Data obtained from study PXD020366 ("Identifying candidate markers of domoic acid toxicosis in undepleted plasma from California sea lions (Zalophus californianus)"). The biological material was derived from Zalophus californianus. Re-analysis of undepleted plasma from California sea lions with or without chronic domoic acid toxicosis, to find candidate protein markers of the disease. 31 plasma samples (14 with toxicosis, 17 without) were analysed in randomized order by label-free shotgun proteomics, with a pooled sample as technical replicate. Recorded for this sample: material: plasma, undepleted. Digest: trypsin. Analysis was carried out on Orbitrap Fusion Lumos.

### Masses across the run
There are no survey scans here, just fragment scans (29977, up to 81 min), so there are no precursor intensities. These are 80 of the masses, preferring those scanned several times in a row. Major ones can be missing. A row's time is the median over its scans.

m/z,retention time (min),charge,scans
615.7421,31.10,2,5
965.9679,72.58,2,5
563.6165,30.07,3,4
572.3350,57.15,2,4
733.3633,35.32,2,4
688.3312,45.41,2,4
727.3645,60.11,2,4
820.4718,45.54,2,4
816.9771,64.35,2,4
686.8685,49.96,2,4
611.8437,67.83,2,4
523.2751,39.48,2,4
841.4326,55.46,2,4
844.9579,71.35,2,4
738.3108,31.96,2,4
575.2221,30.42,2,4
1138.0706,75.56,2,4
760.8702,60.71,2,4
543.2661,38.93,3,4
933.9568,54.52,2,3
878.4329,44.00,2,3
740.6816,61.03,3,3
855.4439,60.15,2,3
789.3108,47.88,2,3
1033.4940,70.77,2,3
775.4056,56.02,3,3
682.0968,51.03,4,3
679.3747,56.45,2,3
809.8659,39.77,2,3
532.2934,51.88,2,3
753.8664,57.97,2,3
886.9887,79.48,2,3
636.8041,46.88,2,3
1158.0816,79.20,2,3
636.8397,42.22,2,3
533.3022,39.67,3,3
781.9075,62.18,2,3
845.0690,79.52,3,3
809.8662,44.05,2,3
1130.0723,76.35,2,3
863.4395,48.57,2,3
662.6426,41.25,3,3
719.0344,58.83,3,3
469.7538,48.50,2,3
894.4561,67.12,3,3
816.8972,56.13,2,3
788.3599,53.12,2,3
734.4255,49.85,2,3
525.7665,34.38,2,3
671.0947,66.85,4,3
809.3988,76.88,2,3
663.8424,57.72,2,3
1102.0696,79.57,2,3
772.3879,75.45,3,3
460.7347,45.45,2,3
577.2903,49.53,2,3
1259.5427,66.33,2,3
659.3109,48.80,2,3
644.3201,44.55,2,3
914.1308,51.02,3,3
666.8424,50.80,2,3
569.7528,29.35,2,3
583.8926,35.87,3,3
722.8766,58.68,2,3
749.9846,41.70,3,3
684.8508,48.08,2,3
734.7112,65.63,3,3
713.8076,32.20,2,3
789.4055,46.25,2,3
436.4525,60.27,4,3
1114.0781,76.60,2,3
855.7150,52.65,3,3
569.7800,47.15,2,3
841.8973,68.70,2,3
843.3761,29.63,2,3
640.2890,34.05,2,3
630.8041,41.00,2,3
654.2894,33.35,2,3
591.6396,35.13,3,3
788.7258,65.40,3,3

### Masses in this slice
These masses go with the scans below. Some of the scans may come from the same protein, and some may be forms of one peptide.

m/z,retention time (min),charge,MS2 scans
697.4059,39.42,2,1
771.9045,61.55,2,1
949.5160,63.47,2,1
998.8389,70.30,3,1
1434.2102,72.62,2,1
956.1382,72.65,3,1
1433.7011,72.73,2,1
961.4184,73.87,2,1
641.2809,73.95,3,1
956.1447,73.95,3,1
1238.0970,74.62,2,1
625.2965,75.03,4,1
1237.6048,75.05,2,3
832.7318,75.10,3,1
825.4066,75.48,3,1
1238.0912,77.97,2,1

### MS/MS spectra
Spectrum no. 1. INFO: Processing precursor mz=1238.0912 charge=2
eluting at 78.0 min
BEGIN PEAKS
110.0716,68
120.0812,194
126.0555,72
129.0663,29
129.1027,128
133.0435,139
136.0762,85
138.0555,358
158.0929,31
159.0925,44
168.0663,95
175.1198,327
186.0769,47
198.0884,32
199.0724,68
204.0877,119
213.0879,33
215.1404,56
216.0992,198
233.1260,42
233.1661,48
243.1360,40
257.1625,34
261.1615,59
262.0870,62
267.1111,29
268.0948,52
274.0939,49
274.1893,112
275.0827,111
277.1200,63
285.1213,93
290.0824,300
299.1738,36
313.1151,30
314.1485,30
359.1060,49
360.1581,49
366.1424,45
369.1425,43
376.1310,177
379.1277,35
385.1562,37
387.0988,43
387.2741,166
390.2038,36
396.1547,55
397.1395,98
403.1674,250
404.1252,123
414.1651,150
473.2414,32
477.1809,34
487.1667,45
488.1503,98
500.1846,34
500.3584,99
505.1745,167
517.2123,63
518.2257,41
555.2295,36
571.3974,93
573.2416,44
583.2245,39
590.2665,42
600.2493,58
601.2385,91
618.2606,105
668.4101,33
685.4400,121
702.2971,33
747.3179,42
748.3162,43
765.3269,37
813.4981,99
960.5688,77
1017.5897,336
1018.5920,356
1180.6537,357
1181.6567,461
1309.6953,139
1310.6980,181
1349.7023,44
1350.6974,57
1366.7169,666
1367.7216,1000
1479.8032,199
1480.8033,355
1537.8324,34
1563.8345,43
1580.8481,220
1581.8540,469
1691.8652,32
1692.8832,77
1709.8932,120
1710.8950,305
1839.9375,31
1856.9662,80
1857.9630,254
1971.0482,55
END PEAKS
Match: no peptide assigned

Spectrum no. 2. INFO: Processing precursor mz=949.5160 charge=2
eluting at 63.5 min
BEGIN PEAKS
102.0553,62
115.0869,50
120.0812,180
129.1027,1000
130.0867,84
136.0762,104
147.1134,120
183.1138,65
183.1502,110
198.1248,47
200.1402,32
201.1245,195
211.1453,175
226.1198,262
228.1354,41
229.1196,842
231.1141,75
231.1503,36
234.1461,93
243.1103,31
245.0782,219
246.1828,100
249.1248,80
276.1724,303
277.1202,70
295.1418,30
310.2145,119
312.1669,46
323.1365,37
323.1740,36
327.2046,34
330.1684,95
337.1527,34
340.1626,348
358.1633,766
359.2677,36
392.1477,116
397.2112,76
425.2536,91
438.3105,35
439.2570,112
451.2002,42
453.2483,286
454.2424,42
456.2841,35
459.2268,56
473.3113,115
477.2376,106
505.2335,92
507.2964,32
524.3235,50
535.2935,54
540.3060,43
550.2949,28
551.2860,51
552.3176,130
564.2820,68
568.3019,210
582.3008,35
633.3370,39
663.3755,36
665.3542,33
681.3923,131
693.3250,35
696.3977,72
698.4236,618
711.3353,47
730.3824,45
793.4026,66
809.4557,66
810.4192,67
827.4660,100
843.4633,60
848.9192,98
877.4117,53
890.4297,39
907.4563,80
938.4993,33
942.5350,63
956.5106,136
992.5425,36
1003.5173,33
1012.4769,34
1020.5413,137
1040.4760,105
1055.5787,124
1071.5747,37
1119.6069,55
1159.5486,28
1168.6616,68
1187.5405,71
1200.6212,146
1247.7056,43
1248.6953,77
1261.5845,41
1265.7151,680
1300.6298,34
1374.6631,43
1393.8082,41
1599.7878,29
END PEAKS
Match: LDEFKPLVEEPQNLVK
How sure: very high
Other possibilities: none close
Fragment annotation: 147.1134 [y1], 246.1828 [y2], 359.2677 [y3], 473.3113 [y4], 698.4236 [y6], 827.4660 [y7], 956.5106 [y8], 1055.5787 [y9], 1168.6616 [y10], 1265.7151 [y11], 1393.8082 [y12], 229.1196 [b2], 358.1633 [b3], 505.2335 [b4], 730.3824 [b6], 843.4633 [b7], 942.5350 [b8], 1071.5747 [b9], 1200.6212 [b10], 129.1027 [y1-H2O], 130.0867 [y1-NH3], 456.2841 [y4-NH3], 681.3923 [y6-NH3], 809.4557 [y7-H2O], 938.4993 [y8-H2O], 1247.7056 [y11-H2O], 1248.6953 [y11-NH3], 201.1245 [a2], 330.1684 [a3], 477.2376 [a4], 183.1502 [internal-PL-CO], 198.1248 [internal-PQ-CO], 200.1402 [internal-NL-CO], 211.1453 [internal-PL], 226.1198 [internal-PQ], 228.1354 [internal-NL], 243.1103 [internal-QN], 245.0782 [internal-DE], 249.1248 [internal-EF-CO], 276.1724 [internal-FK], 277.1202 [internal-EF], 310.2145 [internal-PLV], 327.2046 [internal-NLV], 340.1626 [internal-PQN], 392.1477 [internal-DEF], 438.3105 [internal-KPLV], 439.2570 [internal-PLVE], 453.2483 [internal-PQNL], 552.3176 [internal-PQNLV], 568.3019 [internal-PLVEE], 665.3542 [internal-PLVEEP], 102.0553 [imm E], 120.0812 [imm F]

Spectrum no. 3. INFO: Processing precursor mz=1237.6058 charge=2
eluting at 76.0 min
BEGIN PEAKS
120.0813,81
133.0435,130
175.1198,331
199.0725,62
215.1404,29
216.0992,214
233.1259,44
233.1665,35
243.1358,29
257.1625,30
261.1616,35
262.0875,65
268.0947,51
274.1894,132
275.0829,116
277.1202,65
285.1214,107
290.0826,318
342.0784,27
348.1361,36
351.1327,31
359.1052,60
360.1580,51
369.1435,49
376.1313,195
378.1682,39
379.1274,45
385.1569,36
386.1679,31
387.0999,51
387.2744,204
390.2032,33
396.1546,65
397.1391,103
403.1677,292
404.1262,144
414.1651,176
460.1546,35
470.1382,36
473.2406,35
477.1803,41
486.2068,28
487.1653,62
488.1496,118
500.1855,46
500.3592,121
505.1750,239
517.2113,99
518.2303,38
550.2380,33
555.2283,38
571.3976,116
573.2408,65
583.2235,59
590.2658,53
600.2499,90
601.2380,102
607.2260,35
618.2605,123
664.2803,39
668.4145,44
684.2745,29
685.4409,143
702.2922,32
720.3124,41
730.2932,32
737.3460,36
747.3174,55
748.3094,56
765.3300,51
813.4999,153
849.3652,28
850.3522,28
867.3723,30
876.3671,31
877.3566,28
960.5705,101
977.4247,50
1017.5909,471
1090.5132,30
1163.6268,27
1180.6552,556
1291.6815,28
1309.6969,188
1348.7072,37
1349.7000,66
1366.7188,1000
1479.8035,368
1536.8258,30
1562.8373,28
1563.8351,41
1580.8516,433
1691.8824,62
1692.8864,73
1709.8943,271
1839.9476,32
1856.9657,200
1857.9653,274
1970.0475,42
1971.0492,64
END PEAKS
Match: TNC(cam)ELFETLGEYGFQNALLVR
How sure: very high
Other possibilities: none close
Fragment annotation: 175.1198 [y1], 274.1894 [y2], 387.2744 [y3], 500.3592 [y4], 571.3976 [y5], 685.4409 [y6], 813.4999 [y7], 960.5705 [y8], 1017.5909 [y9], 1180.6552 [y10], 1309.6969 [y11], 1366.7188 [y12], 1479.8035 [y13], 1580.8516 [y14], 1709.8943 [y15], 1856.9657 [y16], 1970.0475 [y17], 216.0992 [b2], 376.1313 [b3], 505.1750 [b4], 618.2605 [b5], 765.3300 [b6], 257.1625 [y2-NH3], 668.4145 [y6-NH3], 1163.6268 [y10-NH3], 1291.6815 [y11-H2O], 1348.7072 [y12-H2O], 1349.7000 [y12-NH3], 1562.8373 [y14-H2O], 1563.8351 [y14-NH3], 1691.8824 [y15-H2O], 1839.9476 [y16-NH3], 199.0725 [b2-NH3], 359.1052 [b3-NH3], 487.1653 [b4-H2O], 488.1496 [b4-NH3], 600.2499 [b5-H2O], 601.2380 [b5-NH3], 747.3174 [b6-H2O], 748.3094 [b6-NH3], 876.3671 [b7-H2O], 348.1361 [a3], 477.1803 [a4], 590.2658 [a5], 215.1404 [internal-TL], 233.1665 [internal-LF-CO], 243.1358 [internal-EL], 261.1616 [internal-LF], 262.0875 [internal-C(cam)E-CO], 275.0829 [internal-NC(cam)], 277.1202 [internal-FE], 290.0826 [internal-C(cam)E], 360.1580 [internal-FET-H2O], 378.1682 [internal-FET], 385.1569 [internal-C(cam)EL-H2O], 390.2032 [internal-ELF], 403.1677 [internal-C(cam)EL], 404.1262 [internal-NC(cam)E], 517.2113 [internal-NC(cam)EL], 550.2380 [internal-C(cam)ELF], 120.0813 [imm F], 133.0435 [imm C(cam)], 1692.8864 [y15-H2O isotope], 1857.9653 [y16 isotope], 1971.0492 [y17 isotope]

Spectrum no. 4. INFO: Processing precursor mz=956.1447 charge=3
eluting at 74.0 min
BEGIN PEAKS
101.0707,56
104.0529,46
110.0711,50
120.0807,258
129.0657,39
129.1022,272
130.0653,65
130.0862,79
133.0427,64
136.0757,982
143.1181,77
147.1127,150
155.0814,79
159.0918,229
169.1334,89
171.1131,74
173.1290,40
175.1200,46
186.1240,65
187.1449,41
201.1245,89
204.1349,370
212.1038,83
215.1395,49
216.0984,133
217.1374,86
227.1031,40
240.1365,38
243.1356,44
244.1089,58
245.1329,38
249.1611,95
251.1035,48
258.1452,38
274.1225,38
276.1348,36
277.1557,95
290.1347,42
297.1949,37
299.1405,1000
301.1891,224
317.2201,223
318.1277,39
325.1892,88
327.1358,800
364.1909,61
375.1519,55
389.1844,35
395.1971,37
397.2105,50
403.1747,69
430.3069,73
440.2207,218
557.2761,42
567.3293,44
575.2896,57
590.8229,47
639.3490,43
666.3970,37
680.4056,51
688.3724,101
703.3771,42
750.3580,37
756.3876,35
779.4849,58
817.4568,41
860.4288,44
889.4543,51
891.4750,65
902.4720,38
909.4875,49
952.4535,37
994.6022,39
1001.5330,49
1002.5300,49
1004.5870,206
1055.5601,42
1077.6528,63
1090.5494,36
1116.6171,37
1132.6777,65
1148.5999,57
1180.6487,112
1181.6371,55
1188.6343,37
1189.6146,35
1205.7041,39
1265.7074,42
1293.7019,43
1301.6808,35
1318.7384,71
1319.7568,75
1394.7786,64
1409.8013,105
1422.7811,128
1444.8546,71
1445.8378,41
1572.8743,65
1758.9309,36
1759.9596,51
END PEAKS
Against scan 3, this peptide measures about 392.22 Da heavier. Recurring here: that scan's b2. Moved by the same mass: scan 3's y1 to 567.3293 (y4 here), y2 to 666.3970 (y5 here), y3 to 779.4849 (y6 here), y6 to 1077.6528 (y9 here), y7 to 1205.7041 (y10 here).
Match: TNC(cam)ELFETLGEYGFQNALLVRYTK
How sure: high
Other possibilities: none close
Fragment annotation: 147.1127 [y1], 567.3293 [y4], 666.3970 [y5], 779.4849 [y6], 1077.6528 [y9], 1205.7041 [y10], 1409.8013 [y12], 1572.8743 [y13], 1758.9309 [y15], 1181.6371 [y20++], 216.0984 [b2], 129.1022 [y1-H2O], 130.0862 [y1-NH3], 325.1892 [y5-NH3++], 101.0707 [imm Q], 120.0807 [imm F], 133.0427 [imm C(cam)], 136.0757 [imm Y]

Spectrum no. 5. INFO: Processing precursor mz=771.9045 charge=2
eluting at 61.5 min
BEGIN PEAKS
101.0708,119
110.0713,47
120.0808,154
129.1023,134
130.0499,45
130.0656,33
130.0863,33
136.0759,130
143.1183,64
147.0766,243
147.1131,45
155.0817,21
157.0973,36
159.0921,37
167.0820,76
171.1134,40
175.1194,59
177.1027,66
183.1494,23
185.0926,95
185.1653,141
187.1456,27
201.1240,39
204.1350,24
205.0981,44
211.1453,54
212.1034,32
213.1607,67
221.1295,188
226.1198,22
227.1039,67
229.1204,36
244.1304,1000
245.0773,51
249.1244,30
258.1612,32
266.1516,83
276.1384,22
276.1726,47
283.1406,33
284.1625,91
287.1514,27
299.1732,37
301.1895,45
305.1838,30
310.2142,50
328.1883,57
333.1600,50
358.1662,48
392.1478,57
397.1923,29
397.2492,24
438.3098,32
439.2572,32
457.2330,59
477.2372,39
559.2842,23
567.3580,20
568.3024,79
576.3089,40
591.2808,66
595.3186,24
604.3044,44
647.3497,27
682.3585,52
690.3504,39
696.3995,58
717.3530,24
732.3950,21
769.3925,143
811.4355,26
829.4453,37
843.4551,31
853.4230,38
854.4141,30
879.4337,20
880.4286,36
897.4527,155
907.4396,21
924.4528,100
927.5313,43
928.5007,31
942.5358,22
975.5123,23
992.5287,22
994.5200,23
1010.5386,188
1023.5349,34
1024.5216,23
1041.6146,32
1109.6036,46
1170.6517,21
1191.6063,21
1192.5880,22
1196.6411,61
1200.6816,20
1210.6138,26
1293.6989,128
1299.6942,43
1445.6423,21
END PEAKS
Match: VLDEFKPLVEEPQ
How sure: very high
Other possibilities: none close
Fragment annotation: 147.0766 [y1], 244.1304 [y2], 811.4355 [y7], 213.1607 [b2], 328.1883 [b3], 457.2330 [b4], 604.3044 [b5], 732.3950 [b6], 829.4453 [b7], 942.5358 [b8], 1041.6146 [b9], 1170.6517 [b10], 1299.6942 [b11], 130.0499 [y1-NH3], 226.1198 [y2-H2O], 227.1039 [y2-NH3], 690.3504 [b12-NH3++], 185.1653 [a2], 576.3089 [a5], 310.2142 [internal-PLV], 358.1662 [internal-LDE], 392.1478 [internal-DEF], 438.3098 [internal-KPLV], 439.2572 [internal-PLVE], 568.3024 [internal-PLVEE], 101.0708 [imm Q], 120.0808 [imm F]

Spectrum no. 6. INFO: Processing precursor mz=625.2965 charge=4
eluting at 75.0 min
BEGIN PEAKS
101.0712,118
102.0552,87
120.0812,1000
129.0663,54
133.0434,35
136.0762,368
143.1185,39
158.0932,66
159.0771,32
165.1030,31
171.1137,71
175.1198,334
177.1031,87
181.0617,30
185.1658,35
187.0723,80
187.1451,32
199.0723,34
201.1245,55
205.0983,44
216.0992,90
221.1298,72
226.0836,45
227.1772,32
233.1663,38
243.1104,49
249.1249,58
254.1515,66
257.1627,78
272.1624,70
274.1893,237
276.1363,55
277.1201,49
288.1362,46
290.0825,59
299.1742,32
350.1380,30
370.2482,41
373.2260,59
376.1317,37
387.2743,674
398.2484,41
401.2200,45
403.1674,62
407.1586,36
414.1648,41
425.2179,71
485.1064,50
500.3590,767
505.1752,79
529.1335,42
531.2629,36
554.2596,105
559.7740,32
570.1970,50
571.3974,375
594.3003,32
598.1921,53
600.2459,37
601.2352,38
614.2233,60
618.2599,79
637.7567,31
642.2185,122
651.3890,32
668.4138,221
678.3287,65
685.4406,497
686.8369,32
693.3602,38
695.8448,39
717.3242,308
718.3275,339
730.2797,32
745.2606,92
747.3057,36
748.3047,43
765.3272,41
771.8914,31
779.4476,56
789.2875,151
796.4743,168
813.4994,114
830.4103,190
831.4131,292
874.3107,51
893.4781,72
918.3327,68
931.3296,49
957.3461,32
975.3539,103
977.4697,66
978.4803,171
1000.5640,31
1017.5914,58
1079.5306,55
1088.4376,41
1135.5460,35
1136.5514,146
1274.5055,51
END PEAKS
Compared with scan 3, the neutral mass is about 23.96 Da heavier. Shared peaks include scan 3's y1, y2, y3, y4, y5, y6, y7 and y9. Moved by the same mass: that scan's b4 to 529.1335, b5 to 642.2185, b6 to 789.2875.
Match: TNC(cam)ELFETLGEYGFQNALLVR plus an aluminium ion in place of three protons (+23.958 Da), site not determined
How sure: high
Other possibilities: none close
Fragment annotation: 175.1198 [y1], 274.1893 [y2], 387.2743 [y3], 500.3590 [y4], 571.3974 [y5], 685.4406 [y6], 813.4994 [y7], 1017.5914 [y9], 216.0992 [b2], 376.1317 [b3], 529.1335 [b4], 642.2185 [b5], 789.2875 [b6], 918.3327 [b7], 158.0932 [y1-NH3], 257.1627 [y2-NH3], 370.2482 [y3-NH3], 668.4138 [y6-NH3], 796.4743 [y7-NH3], 1000.5640 [y9-NH3], 199.0723 [b2-NH3], 614.2233 [a5], 143.1185 [internal-LG-CO], 159.0771 [internal-GE-CO], 171.1137 [internal-LG], 177.1031 [internal-GF-CO], 187.0723 [internal-GE], 205.0983 [internal-GF], 227.1772 [internal-LL], 243.1104 [internal-QN], 249.1249 [internal-FE-CO], 254.1515 [internal-TLG-H2O], 272.1624 [internal-TLG], 276.1363 [internal-FQ], 277.1201 [internal-FE], 299.1742 [internal-NAL], 350.1380 [internal-GEY], 407.1586 [internal-GEYG], 414.1648 [internal-E(al)LF], 101.0712 [imm Q], 102.0552 [imm E], 120.0812 [imm F], 133.0434 [imm C(cam)], 136.0762 [imm Y]

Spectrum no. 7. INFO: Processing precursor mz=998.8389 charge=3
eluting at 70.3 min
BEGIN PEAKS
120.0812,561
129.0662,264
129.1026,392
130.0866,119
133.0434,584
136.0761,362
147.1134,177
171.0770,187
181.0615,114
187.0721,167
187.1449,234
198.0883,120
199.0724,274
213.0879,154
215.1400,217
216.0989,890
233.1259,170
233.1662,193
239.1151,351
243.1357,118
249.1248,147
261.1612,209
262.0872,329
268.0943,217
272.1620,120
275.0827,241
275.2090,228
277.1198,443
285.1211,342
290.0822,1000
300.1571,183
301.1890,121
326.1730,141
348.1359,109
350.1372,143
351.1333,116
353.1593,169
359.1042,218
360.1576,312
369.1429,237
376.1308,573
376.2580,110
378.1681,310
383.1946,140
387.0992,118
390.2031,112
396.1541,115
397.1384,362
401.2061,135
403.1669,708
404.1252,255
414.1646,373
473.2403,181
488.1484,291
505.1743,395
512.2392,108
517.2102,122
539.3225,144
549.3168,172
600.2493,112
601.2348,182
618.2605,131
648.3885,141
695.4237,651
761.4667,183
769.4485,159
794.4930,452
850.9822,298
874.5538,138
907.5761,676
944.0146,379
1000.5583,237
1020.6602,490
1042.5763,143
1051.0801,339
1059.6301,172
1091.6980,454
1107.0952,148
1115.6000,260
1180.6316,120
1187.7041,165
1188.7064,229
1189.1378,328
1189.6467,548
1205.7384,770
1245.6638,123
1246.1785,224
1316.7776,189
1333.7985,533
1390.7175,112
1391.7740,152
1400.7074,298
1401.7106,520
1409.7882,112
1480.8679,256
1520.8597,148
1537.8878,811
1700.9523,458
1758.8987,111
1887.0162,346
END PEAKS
Compared with scan 4, this peptide measures about 128.08 Da heavier. Recurring here: scan 4's b2 and y1. Moved by the same mass: that scan's y4 to 695.4237 (y5 here), y5 to 794.4930 (y6 here), y6 to 907.5761 (y7 here), y9 to 1205.7384 (y10 here), y10 to 1333.7985 (y11 here).
Match: TNC(cam)ELFETLGEYGFQNALLVRYTKK
How sure: very high
Other possibilities: none close
Fragment annotation: 147.1134 [y1], 275.2090 [y2], 376.2580 [y3], 539.3225 [y4], 695.4237 [y5], 794.4930 [y6], 907.5761 [y7], 1020.6602 [y8], 1091.6980 [y9], 1205.7384 [y10], 1333.7985 [y11], 1480.8679 [y12], 1537.8878 [y13], 769.4485 [y13++], 1700.9523 [y14], 850.9822 [y14++], 1887.0162 [y16], 944.0146 [y16++], 1000.5583 [y17++], 1051.0801 [y18++], 1115.6000 [y19++], 1189.1378 [y20++], 216.0989 [b2], 376.1308 [b3], 505.1743 [b4], 618.2605 [b5], 129.1026 [y1-H2O], 130.0866 [y1-NH3], 261.1612 [y4-H2O++], 1188.7064 [y10-NH3], 1316.7776 [y11-NH3], 1520.8597 [y13-NH3], 1042.5763 [y18-NH3++], 1107.0952 [y19-NH3++], 1180.6316 [y20-NH3++], 198.0883 [b2-H2O], 199.0724 [b2-NH3], 359.1042 [b3-NH3], 488.1484 [b4-NH3], 600.2493 [b5-H2O], 601.2348 [b5-NH3], 348.1359 [a3], 187.0721 [internal-GE], 187.1449 [internal-TL-CO], 215.1400 [internal-TL], 243.1357 [internal-EL], 249.1248 [internal-FE-CO], 262.0872 [internal-C(cam)E-CO], 272.1620 [internal-TLG], 275.0827 [internal-NC(cam)], 277.1198 [internal-FE], 290.0822 [internal-C(cam)E], 300.1571 [internal-LGE], 350.1372 [internal-GEY], 360.1576 [internal-FET-H2O], 378.1681 [internal-FET], 390.2031 [internal-ELF], 401.2061 [internal-ETLG], 403.1669 [internal-C(cam)EL], 404.1252 [internal-NC(cam)E], 517.2102 [internal-NC(cam)EL], 549.3168 [internal-RYTK], 120.0812 [imm F], 133.0434 [imm C(cam)], 136.0761 [imm Y], 1189.6467 [y20++ isotope]

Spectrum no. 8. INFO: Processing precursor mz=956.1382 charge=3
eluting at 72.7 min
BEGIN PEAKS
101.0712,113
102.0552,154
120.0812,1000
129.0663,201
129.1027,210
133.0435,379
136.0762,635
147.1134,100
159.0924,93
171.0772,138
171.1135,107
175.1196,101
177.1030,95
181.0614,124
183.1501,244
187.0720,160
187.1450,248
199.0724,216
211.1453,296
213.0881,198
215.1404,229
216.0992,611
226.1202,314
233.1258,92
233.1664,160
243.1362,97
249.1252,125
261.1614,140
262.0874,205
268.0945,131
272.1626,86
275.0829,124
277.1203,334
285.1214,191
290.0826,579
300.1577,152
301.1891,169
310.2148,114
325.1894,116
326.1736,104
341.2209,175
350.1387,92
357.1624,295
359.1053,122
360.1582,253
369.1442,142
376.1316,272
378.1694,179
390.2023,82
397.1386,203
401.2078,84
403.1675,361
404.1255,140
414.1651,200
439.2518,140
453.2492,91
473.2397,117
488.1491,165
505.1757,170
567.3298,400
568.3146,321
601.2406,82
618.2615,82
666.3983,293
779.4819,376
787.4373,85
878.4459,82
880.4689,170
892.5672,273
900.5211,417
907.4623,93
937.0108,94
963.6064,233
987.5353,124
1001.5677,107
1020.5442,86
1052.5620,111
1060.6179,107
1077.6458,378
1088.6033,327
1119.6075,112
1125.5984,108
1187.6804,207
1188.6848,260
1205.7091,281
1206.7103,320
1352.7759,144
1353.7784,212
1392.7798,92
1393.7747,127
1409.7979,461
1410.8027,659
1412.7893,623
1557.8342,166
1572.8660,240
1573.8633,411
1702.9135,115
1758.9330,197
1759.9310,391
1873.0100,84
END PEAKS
Same precursor as scan 4. Shared peaks include that scan's y4, y5, y6, y9, y10, y12, y13 and y15.
Match: TNC(cam)ELFETLGEYGFQNALLVRYTK
How sure: very high
Other possibilities: none close
Fragment annotation: 147.1134 [y1], 567.3298 [y4], 666.3983 [y5], 779.4819 [y6], 892.5672 [y7], 963.6064 [y8], 1077.6458 [y9], 1205.7091 [y10], 1352.7759 [y11], 1409.7979 [y12], 1572.8660 [y13], 1758.9330 [y15], 216.0992 [b2], 376.1316 [b3], 505.1757 [b4], 618.2615 [b5], 129.1027 [y1-H2O], 325.1894 [y5-NH3++], 1060.6179 [y9-NH3], 1188.6848 [y10-NH3], 1392.7798 [y12-NH3], 199.0724 [b2-NH3], 359.1053 [b3-NH3], 488.1491 [b4-NH3], 272.1626 [internal-TLG], 300.1577 [internal-LGE], 350.1387 [internal-GEY], 360.1582 [internal-FET-H2O], 378.1694 [internal-FET], 390.2023 [internal-ELF], 401.2078 [internal-ETLG], 403.1675 [internal-C(cam)EL], 404.1255 [internal-NC(cam)E], 101.0712 [imm Q], 102.0552 [imm E], 120.0812 [imm F], 133.0435 [imm C(cam)], 136.0762 [imm Y], 1206.7103 [y10 isotope], 1353.7784 [y11 isotope], 1393.7747 [y12-NH3 isotope], 1410.8027 [y12 isotope], 1573.8633 [y13 isotope], 1759.9310 [y15 isotope]

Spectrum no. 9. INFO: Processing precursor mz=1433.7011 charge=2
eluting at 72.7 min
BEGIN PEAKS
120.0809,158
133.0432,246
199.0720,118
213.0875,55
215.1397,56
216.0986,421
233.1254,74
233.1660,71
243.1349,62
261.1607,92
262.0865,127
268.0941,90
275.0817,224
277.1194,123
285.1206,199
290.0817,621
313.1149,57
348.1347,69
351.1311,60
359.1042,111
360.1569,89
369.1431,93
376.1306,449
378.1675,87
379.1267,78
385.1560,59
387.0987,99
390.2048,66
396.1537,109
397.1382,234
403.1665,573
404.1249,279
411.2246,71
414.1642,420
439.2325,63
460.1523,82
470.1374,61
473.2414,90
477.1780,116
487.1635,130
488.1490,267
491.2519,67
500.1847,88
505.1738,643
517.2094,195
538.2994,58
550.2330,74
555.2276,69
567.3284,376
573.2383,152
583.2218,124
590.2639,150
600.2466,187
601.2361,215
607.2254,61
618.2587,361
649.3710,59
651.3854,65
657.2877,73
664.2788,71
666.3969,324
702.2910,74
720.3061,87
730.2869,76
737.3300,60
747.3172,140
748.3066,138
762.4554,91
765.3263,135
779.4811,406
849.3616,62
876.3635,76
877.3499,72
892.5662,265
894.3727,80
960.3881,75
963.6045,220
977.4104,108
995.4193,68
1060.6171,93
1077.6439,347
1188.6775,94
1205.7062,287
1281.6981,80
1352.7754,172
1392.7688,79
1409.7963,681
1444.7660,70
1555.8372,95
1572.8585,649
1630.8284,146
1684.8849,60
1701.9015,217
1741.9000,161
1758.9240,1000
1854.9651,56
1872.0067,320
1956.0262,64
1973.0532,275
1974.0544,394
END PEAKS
Same neutral mass as scan 8, in a different charge state and at about the same time. Recurring here: scan 8's y7, y8, y9, y10, y11, y12, y13 and y15.
Match: TNC(cam)ELFETLGEYGFQNALLVRYTK
How sure: very high
Other possibilities: none close
Fragment annotation: 411.2246 [y3], 567.3284 [y4], 666.3969 [y5], 779.4811 [y6], 892.5662 [y7], 963.6045 [y8], 1077.6439 [y9], 1205.7062 [y10], 1352.7754 [y11], 1409.7963 [y12], 1572.8585 [y13], 1701.9015 [y14], 1758.9240 [y15], 1872.0067 [y16], 1973.0532 [y17], 216.0986 [b2], 376.1306 [b3], 505.1738 [b4], 618.2587 [b5], 765.3263 [b6], 894.3727 [b7], 995.4193 [b8], 649.3710 [y5-NH3], 762.4554 [y6-NH3], 1060.6171 [y9-NH3], 1188.6775 [y10-NH3], 1392.7688 [y12-NH3], 1555.8372 [y13-NH3], 1684.8849 [y14-NH3], 1741.9000 [y15-NH3], 1956.0262 [y17-NH3], 199.0720 [b2-NH3], 359.1042 [b3-NH3], 487.1635 [b4-H2O], 488.1490 [b4-NH3], 600.2466 [b5-H2O], 601.2361 [b5-NH3], 747.3172 [b6-H2O], 748.3066 [b6-NH3], 876.3635 [b7-H2O], 877.3499 [b7-NH3], 977.4104 [b8-H2O], 348.1347 [a3], 477.1780 [a4], 590.2639 [a5], 737.3300 [a6], 215.1397 [internal-TL], 233.1660 [internal-LF-CO], 243.1349 [internal-EL], 261.1607 [internal-LF], 262.0865 [internal-C(cam)E-CO], 275.0817 [internal-NC(cam)], 277.1194 [internal-FE], 290.0817 [internal-C(cam)E], 360.1569 [internal-FET-H2O], 378.1675 [internal-FET], 385.1560 [internal-C(cam)EL-H2O], 390.2048 [internal-ELF], 403.1665 [internal-C(cam)EL], 404.1249 [internal-NC(cam)E], 491.2519 [internal-LFET], 517.2094 [internal-NC(cam)EL], 550.2330 [internal-C(cam)ELF], 120.0809 [imm F], 133.0432 [imm C(cam)], 1974.0544 [y17 isotope]

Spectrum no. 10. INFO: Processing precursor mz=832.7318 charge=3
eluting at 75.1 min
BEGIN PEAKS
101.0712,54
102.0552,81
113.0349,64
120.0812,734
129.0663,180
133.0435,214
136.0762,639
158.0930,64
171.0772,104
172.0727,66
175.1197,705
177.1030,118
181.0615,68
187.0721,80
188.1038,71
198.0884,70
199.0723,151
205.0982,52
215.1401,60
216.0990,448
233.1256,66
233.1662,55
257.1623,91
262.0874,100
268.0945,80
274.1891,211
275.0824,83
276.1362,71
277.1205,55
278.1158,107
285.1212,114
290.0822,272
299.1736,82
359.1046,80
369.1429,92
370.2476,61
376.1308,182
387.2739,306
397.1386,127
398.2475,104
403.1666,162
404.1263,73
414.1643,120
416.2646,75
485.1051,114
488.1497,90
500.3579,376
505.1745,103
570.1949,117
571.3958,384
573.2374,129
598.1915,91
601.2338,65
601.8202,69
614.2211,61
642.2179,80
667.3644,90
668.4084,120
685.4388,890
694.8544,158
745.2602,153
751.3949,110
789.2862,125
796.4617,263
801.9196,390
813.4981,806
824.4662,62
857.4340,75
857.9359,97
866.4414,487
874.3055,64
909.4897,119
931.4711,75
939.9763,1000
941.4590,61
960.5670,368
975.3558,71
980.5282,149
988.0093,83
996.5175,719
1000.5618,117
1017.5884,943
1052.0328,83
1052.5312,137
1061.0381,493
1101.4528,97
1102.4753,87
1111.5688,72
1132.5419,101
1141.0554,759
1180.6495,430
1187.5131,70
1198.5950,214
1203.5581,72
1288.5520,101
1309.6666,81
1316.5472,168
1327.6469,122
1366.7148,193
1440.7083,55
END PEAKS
Match: not identified

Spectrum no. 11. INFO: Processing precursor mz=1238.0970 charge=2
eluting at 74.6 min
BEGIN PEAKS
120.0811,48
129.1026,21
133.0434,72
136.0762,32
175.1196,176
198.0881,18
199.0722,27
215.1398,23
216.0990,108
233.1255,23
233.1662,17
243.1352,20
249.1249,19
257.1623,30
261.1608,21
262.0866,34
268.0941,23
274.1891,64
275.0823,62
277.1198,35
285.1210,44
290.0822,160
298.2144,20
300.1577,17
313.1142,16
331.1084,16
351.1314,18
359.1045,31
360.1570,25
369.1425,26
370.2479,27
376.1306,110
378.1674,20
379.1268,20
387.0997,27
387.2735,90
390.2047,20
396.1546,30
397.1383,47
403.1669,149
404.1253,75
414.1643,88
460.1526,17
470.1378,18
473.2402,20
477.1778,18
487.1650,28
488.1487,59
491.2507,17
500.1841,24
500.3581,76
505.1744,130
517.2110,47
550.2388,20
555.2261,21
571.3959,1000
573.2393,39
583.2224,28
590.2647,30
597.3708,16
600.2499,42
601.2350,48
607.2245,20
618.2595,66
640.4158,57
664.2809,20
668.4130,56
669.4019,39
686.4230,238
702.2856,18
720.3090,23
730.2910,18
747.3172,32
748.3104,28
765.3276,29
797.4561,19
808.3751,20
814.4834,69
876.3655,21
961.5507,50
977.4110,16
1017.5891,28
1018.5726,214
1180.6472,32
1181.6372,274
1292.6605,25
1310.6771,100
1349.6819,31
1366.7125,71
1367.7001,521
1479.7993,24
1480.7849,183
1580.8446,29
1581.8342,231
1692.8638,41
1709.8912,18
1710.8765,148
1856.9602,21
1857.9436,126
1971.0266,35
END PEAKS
Relative to scan 3, this peptide measures about 0.98 Da heavier. Recurring here: that scan's b4, b5, b6, y1, y2, y3, y4 and y5. Moved by the same mass: that scan's y6 to 686.4230, y7 to 814.4834, y8 to 961.5507, y9 to 1018.5726, y10 to 1181.6372.
Match: TNC(cam)ELFETLGEYGFQN(deam)ALLVR
How sure: very high
Other possibilities: none close
Fragment annotation: 175.1196 [y1], 274.1891 [y2], 387.2735 [y3], 500.3581 [y4], 571.3959 [y5], 686.4230 [y6], 814.4834 [y7], 961.5507 [y8], 1018.5726 [y9], 1181.6372 [y10], 1310.6771 [y11], 1367.7001 [y12], 1480.7849 [y13], 1581.8342 [y14], 1710.8765 [y15], 1857.9436 [y16], 1971.0266 [y17], 216.0990 [b2], 376.1306 [b3], 505.1744 [b4], 618.2595 [b5], 765.3276 [b6], 257.1623 [y2-NH3], 370.2479 [y3-NH3], 669.4019 [y6-NH3], 797.4561 [y7-NH3], 1292.6605 [y11-H2O], 1349.6819 [y12-H2O], 1692.8638 [y15-H2O], 198.0881 [b2-H2O], 199.0722 [b2-NH3], 359.1045 [b3-NH3], 487.1650 [b4-H2O], 488.1487 [b4-NH3], 600.2499 [b5-H2O], 601.2350 [b5-NH3], 747.3172 [b6-H2O], 876.3655 [b7-H2O], 977.4110 [b8-H2O], 477.1778 [a4], 590.2647 [a5], 215.1398 [internal-TL], 233.1662 [internal-LF-CO], 243.1352 [internal-EL], 249.1249 [internal-FE-CO], 261.1608 [internal-LF], 262.0866 [internal-C(cam)E-CO], 275.0823 [internal-NC(cam)], 277.1198 [internal-FE], 290.0822 [internal-C(cam)E], 298.2144 [internal-ALL], 300.1577 [internal-LGE], 360.1570 [internal-FET-H2O], 378.1674 [internal-FET], 390.2047 [internal-ELF], 403.1669 [internal-C(cam)EL], 404.1253 [internal-NC(cam)E], 491.2507 [internal-LFET], 517.2110 [internal-NC(cam)EL], 550.2388 [internal-C(cam)ELF], 120.0811 [imm F], 133.0434 [imm C(cam)], 136.0762 [imm Y]

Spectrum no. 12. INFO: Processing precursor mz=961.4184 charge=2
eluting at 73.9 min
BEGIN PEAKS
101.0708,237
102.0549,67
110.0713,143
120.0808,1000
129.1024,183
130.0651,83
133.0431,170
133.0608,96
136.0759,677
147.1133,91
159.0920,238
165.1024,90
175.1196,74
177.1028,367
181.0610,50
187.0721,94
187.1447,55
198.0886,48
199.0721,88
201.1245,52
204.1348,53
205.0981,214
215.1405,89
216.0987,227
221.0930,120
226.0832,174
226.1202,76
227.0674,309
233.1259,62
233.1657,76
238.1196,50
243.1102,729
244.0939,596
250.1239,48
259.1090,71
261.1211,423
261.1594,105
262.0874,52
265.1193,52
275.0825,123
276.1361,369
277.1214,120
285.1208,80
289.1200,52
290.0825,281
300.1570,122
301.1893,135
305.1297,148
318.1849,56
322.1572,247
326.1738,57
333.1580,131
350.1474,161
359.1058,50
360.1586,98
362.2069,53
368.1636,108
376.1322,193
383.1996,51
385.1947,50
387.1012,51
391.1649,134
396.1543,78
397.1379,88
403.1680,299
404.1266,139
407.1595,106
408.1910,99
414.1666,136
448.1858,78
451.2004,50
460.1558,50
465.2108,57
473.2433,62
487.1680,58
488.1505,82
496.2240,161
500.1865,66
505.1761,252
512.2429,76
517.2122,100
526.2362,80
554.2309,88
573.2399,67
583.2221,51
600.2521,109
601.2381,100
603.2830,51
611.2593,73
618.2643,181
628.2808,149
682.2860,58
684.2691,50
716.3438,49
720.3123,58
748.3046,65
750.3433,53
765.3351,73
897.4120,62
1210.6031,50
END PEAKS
Relative to scan 3, this peptide measures about 552.37 Da lighter. The peaks in common include scan 3's b2, b3, b4, b5 and b6. Shifted by that mass: that scan's y6 to 133.0608 (y1 here), y7 to 261.1211 (y2 here), y8 to 408.1910 (y3 here), y9 to 465.2108 (y4 here), y10 to 628.2808 (y5 here).
Match: TNC(cam)ELFETLGEYGFQN
How sure: very high
Other possibilities: none close
Fragment annotation: 133.0608 [y1], 261.1211 [y2], 408.1910 [y3], 465.2108 [y4], 628.2808 [y5], 216.0987 [b2], 376.1322 [b3], 505.1761 [b4], 618.2643 [b5], 765.3351 [b6], 243.1102 [y2-H2O], 244.0939 [y2-NH3], 391.1649 [y3-NH3], 448.1858 [y4-NH3], 611.2593 [y5-NH3], 198.0886 [b2-H2O], 199.0721 [b2-NH3], 359.1058 [b3-NH3], 487.1680 [b4-H2O], 488.1505 [b4-NH3], 600.2521 [b5-H2O], 601.2381 [b5-NH3], 748.3046 [b6-NH3], 300.1570 [internal-LGE], 333.1580 [internal-GFQ], 368.1636 [internal-YGF], 403.1680 [internal-C(cam)EL], 404.1266 [internal-NC(cam)E], 407.1595 [internal-GEYG], 496.2240 [internal-YGFQ], 517.2122 [internal-NC(cam)EL], 101.0708 [imm Q], 102.0549 [imm E], 120.0808 [imm F], 133.0431 [imm C(cam)], 136.0759 [imm Y]

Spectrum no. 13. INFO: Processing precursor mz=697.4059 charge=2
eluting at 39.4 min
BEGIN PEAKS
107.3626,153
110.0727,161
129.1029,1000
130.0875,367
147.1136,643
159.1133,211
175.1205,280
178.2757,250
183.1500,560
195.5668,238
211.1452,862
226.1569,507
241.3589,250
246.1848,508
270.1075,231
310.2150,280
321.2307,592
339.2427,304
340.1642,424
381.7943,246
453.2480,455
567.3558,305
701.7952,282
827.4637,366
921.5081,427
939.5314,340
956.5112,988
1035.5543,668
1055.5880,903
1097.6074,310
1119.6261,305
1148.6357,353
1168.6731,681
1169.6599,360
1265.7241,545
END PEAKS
Compared with scan 2, the neutral mass is about 504.22 Da lighter. The peaks in common include scan 2's y1, y2, y7, y8, y9, y10 and y11. Moved by the same mass: scan 2's b6 to 226.1569 (b2 here), b7 to 339.2427 (b3 here), b9 to 567.3558 (b5 here).
Match: KPLVEEPQNLVK
How sure: very high
Other possibilities: none close
Fragment annotation: 147.1136 [y1], 246.1848 [y2], 827.4637 [y7], 956.5112 [y8], 1055.5880 [y9], 1168.6731 [y10], 1265.7241 [y11], 226.1569 [b2], 339.2427 [b3], 567.3558 [b5], 921.5081 [b8], 1035.5543 [b9], 1148.6357 [b10], 129.1029 [y1-H2O], 130.0875 [y1-NH3], 321.2307 [b3-H2O], 183.1500 [internal-PL-CO], 211.1452 [internal-PL], 310.2150 [internal-PLV], 340.1642 [internal-PQN], 453.2480 [internal-PQNL]

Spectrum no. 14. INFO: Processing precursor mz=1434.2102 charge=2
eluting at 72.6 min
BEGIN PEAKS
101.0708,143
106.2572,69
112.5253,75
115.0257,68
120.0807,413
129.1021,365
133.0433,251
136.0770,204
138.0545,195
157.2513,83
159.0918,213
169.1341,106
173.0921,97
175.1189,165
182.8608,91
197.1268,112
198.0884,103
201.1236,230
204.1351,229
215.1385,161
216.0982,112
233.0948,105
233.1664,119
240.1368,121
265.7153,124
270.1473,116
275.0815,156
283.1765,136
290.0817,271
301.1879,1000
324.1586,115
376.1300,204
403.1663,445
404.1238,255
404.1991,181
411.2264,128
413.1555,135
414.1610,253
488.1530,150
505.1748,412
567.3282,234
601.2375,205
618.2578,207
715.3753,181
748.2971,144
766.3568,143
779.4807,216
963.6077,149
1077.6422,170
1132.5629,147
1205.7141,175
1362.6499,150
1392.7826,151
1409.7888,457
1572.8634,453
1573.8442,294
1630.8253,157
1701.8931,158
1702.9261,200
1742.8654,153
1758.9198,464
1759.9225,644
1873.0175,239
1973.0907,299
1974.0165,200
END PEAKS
Match: TNC(cam)ELFETLGEYGFQNALLVRYTK with an M+1 precursor
How sure: very high
Other possibilities: none close
Fragment annotation: 411.2264 [y3], 567.3282 [y4], 779.4807 [y6], 963.6077 [y8], 1077.6422 [y9], 1205.7141 [y10], 1409.7888 [y12], 1572.8634 [y13], 1701.8931 [y14], 1758.9198 [y15], 216.0982 [b2], 376.1300 [b3], 505.1748 [b4], 618.2578 [b5], 129.1021 [y1-H2O], 1392.7826 [y12-NH3], 198.0884 [b2-H2O], 488.1530 [b4-NH3], 601.2375 [b5-NH3], 748.2971 [b6-NH3], 403.1663 [internal-C(cam)EL], 404.1238 [internal-NC(cam)E], 101.0708 [imm Q], 120.0807 [imm F], 133.0433 [imm C(cam)], 136.0770 [imm Y], 1759.9225 [y15 isotope]

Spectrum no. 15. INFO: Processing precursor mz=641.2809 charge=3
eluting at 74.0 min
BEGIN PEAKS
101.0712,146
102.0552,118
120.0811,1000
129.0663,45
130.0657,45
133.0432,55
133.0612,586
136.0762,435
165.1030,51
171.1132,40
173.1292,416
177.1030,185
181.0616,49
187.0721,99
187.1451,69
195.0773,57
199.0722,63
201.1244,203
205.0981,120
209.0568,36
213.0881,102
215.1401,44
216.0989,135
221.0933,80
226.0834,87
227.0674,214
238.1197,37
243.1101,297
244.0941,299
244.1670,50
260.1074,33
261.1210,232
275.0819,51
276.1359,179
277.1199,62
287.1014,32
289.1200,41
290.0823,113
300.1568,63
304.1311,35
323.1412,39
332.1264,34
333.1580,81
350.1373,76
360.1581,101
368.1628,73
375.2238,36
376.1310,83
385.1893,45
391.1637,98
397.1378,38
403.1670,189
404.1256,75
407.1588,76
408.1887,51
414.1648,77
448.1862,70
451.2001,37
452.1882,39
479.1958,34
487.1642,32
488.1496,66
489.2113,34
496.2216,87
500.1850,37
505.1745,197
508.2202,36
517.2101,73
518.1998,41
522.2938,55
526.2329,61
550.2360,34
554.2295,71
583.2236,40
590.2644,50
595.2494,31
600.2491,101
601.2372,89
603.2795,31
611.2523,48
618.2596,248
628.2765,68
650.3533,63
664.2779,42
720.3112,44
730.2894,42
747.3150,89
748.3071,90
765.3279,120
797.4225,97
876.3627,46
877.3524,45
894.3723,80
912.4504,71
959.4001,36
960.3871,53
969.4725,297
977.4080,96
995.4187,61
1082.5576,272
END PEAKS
The same neutral mass as scan 12, at another charge and at about the same time. Recurring here: that scan's b3, b4, b5, b6, y1, y2, y3 and y5.
Match: TNC(cam)ELFETLGEYGFQN
How sure: very high
Other possibilities: none close
Fragment annotation: 133.0612 [y1], 261.1210 [y2], 408.1887 [y3], 628.2765 [y5], 216.0989 [b2], 376.1310 [b3], 505.1745 [b4], 618.2596 [b5], 765.3279 [b6], 894.3723 [b7], 995.4187 [b8], 243.1101 [y2-H2O], 244.0941 [y2-NH3], 391.1637 [y3-NH3], 448.1862 [y4-NH3], 611.2523 [y5-NH3], 199.0722 [b2-NH3], 487.1642 [b4-H2O], 488.1496 [b4-NH3], 600.2491 [b5-H2O], 601.2372 [b5-NH3], 747.3150 [b6-H2O], 748.3071 [b6-NH3], 876.3627 [b7-H2O], 877.3524 [b7-NH3], 977.4080 [b8-H2O], 590.2644 [a5], 171.1132 [internal-LG], 177.1030 [internal-GF-CO], 187.0721 [internal-GE], 187.1451 [internal-TL-CO], 205.0981 [internal-GF], 215.1401 [internal-TL], 221.0933 [internal-YG], 275.0819 [internal-NC(cam)], 276.1359 [internal-FQ], 277.1199 [internal-FE], 290.0823 [internal-C(cam)E], 300.1568 [internal-LGE], 332.1264 [internal-GEY-H2O], 333.1580 [internal-GFQ], 350.1373 [internal-GEY], 368.1628 [internal-YGF], 403.1670 [internal-C(cam)EL], 404.1256 [internal-NC(cam)E], 407.1588 [internal-GEYG], 496.2216 [internal-YGFQ], 517.2101 [internal-NC(cam)EL], 550.2360 [internal-C(cam)ELF], 101.0712 [imm Q], 102.0552 [imm E], 120.0811 [imm F], 133.0432 [imm C(cam)], 136.0762 [imm Y]

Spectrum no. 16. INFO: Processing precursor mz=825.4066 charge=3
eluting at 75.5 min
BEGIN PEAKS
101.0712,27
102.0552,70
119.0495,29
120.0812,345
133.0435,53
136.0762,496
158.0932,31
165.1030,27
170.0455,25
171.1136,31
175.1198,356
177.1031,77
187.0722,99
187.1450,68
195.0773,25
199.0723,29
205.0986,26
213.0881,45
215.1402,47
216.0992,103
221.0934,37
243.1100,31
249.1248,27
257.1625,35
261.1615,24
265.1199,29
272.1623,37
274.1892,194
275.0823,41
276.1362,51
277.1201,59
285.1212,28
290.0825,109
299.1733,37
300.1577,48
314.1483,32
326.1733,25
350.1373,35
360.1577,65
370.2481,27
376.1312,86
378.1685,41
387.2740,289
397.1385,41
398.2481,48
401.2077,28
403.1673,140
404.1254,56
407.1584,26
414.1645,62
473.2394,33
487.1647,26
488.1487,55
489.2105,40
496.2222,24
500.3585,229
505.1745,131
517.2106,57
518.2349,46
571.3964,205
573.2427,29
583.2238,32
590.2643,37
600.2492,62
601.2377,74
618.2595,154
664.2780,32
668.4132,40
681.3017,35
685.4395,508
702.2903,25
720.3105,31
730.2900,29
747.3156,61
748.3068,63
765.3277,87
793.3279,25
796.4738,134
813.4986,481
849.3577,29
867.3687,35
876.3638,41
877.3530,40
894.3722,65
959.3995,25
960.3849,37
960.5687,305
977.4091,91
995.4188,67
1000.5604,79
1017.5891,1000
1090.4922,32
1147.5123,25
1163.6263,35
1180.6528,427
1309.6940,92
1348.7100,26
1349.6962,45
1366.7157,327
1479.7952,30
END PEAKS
The same neutral mass as scan 3, at another charge. The peaks in common include that scan's y6, y7, y8, y9, y10, y11, y12 and y13.
Match: TNC(cam)ELFETLGEYGFQNALLVR
How sure: very high
Other possibilities: none close
Fragment annotation: 175.1198 [y1], 274.1892 [y2], 387.2740 [y3], 500.3585 [y4], 571.3964 [y5], 685.4395 [y6], 813.4986 [y7], 960.5687 [y8], 1017.5891 [y9], 1180.6528 [y10], 1309.6940 [y11], 1366.7157 [y12], 1479.7952 [y13], 216.0992 [b2], 376.1312 [b3], 505.1745 [b4], 618.2595 [b5], 765.3277 [b6], 894.3722 [b7], 995.4188 [b8], 158.0932 [y1-NH3], 257.1625 [y2-NH3], 370.2481 [y3-NH3], 668.4132 [y6-NH3], 796.4738 [y7-NH3], 1000.5604 [y9-NH3], 1163.6263 [y10-NH3], 1348.7100 [y12-H2O], 1349.6962 [y12-NH3], 199.0723 [b2-NH3], 487.1647 [b4-H2O], 488.1487 [b4-NH3], 600.2492 [b5-H2O], 601.2377 [b5-NH3], 747.3156 [b6-H2O], 748.3068 [b6-NH3], 876.3638 [b7-H2O], 877.3530 [b7-NH3], 977.4091 [b8-H2O], 1090.4922 [b9-H2O], 1147.5123 [b10-H2O], 590.2643 [a5], 171.1136 [internal-LG], 177.1031 [internal-GF-CO], 187.0722 [internal-GE], 187.1450 [internal-TL-CO], 205.0986 [internal-GF], 215.1402 [internal-TL], 221.0934 [internal-YG], 243.1100 [internal-QN], 249.1248 [internal-FE-CO], 261.1615 [internal-LF], 272.1623 [internal-TLG], 275.0823 [internal-NC(cam)], 276.1362 [internal-FQ], 277.1201 [internal-FE], 290.0825 [internal-C(cam)E], 299.1733 [internal-NAL], 300.1577 [internal-LGE], 314.1483 [internal-QNA], 350.1373 [internal-GEY], 360.1577 [internal-FET-H2O], 378.1685 [internal-FET], 401.2077 [internal-ETLG], 403.1673 [internal-C(cam)EL], 404.1254 [internal-NC(cam)E], 407.1584 [internal-GEYG], 496.2222 [internal-YGFQ], 517.2106 [internal-NC(cam)EL], 101.0712 [imm Q], 102.0552 [imm E], 120.0812 [imm F], 133.0435 [imm C(cam)], 136.0762 [imm Y]

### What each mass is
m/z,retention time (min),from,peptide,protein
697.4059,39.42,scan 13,KPLVEEPQNLVK,ALB
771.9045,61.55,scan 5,VLDEFKPLVEEPQ,ALB
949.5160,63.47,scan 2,LDEFKPLVEEPQNLVK,ALB
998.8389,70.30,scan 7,TNC(cam)ELFETLGEYGFQNALLVRYTKK,ALB
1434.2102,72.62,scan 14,TNC(cam)ELFETLGEYGFQNALLVRYTK with an M+1 precursor,ALB
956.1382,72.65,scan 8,TNC(cam)ELFETLGEYGFQNALLVRYTK,ALB
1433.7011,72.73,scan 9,TNC(cam)ELFETLGEYGFQNALLVRYTK,ALB
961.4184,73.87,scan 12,TNC(cam)ELFETLGEYGFQN,ALB
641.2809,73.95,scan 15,TNC(cam)ELFETLGEYGFQN,ALB
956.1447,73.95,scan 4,TNC(cam)ELFETLGEYGFQNALLVRYTK,ALB
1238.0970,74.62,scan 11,TNC(cam)ELFETLGEYGFQN(deam)ALLVR,ALB
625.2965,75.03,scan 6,"TNC(cam)ELFETLGEYGFQNALLVR and an aluminium ion in place of three protons (+23.958 Da), position not fixed by the fragments",ALB
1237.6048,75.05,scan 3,TNC(cam)ELFETLGEYGFQNALLVR,ALB
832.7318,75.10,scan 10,unknown,-
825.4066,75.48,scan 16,TNC(cam)ELFETLGEYGFQNALLVR,ALB
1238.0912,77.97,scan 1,unknown,-

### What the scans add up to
- Scans 2, 3, 4, 5, 6, 7, 8, 9, 11, 12, 13, 14, 15 and 16: 7 peptides of Albumin (ALB, A0A6J2DJK1). These scans cover residues 397-438 of its 608 residues.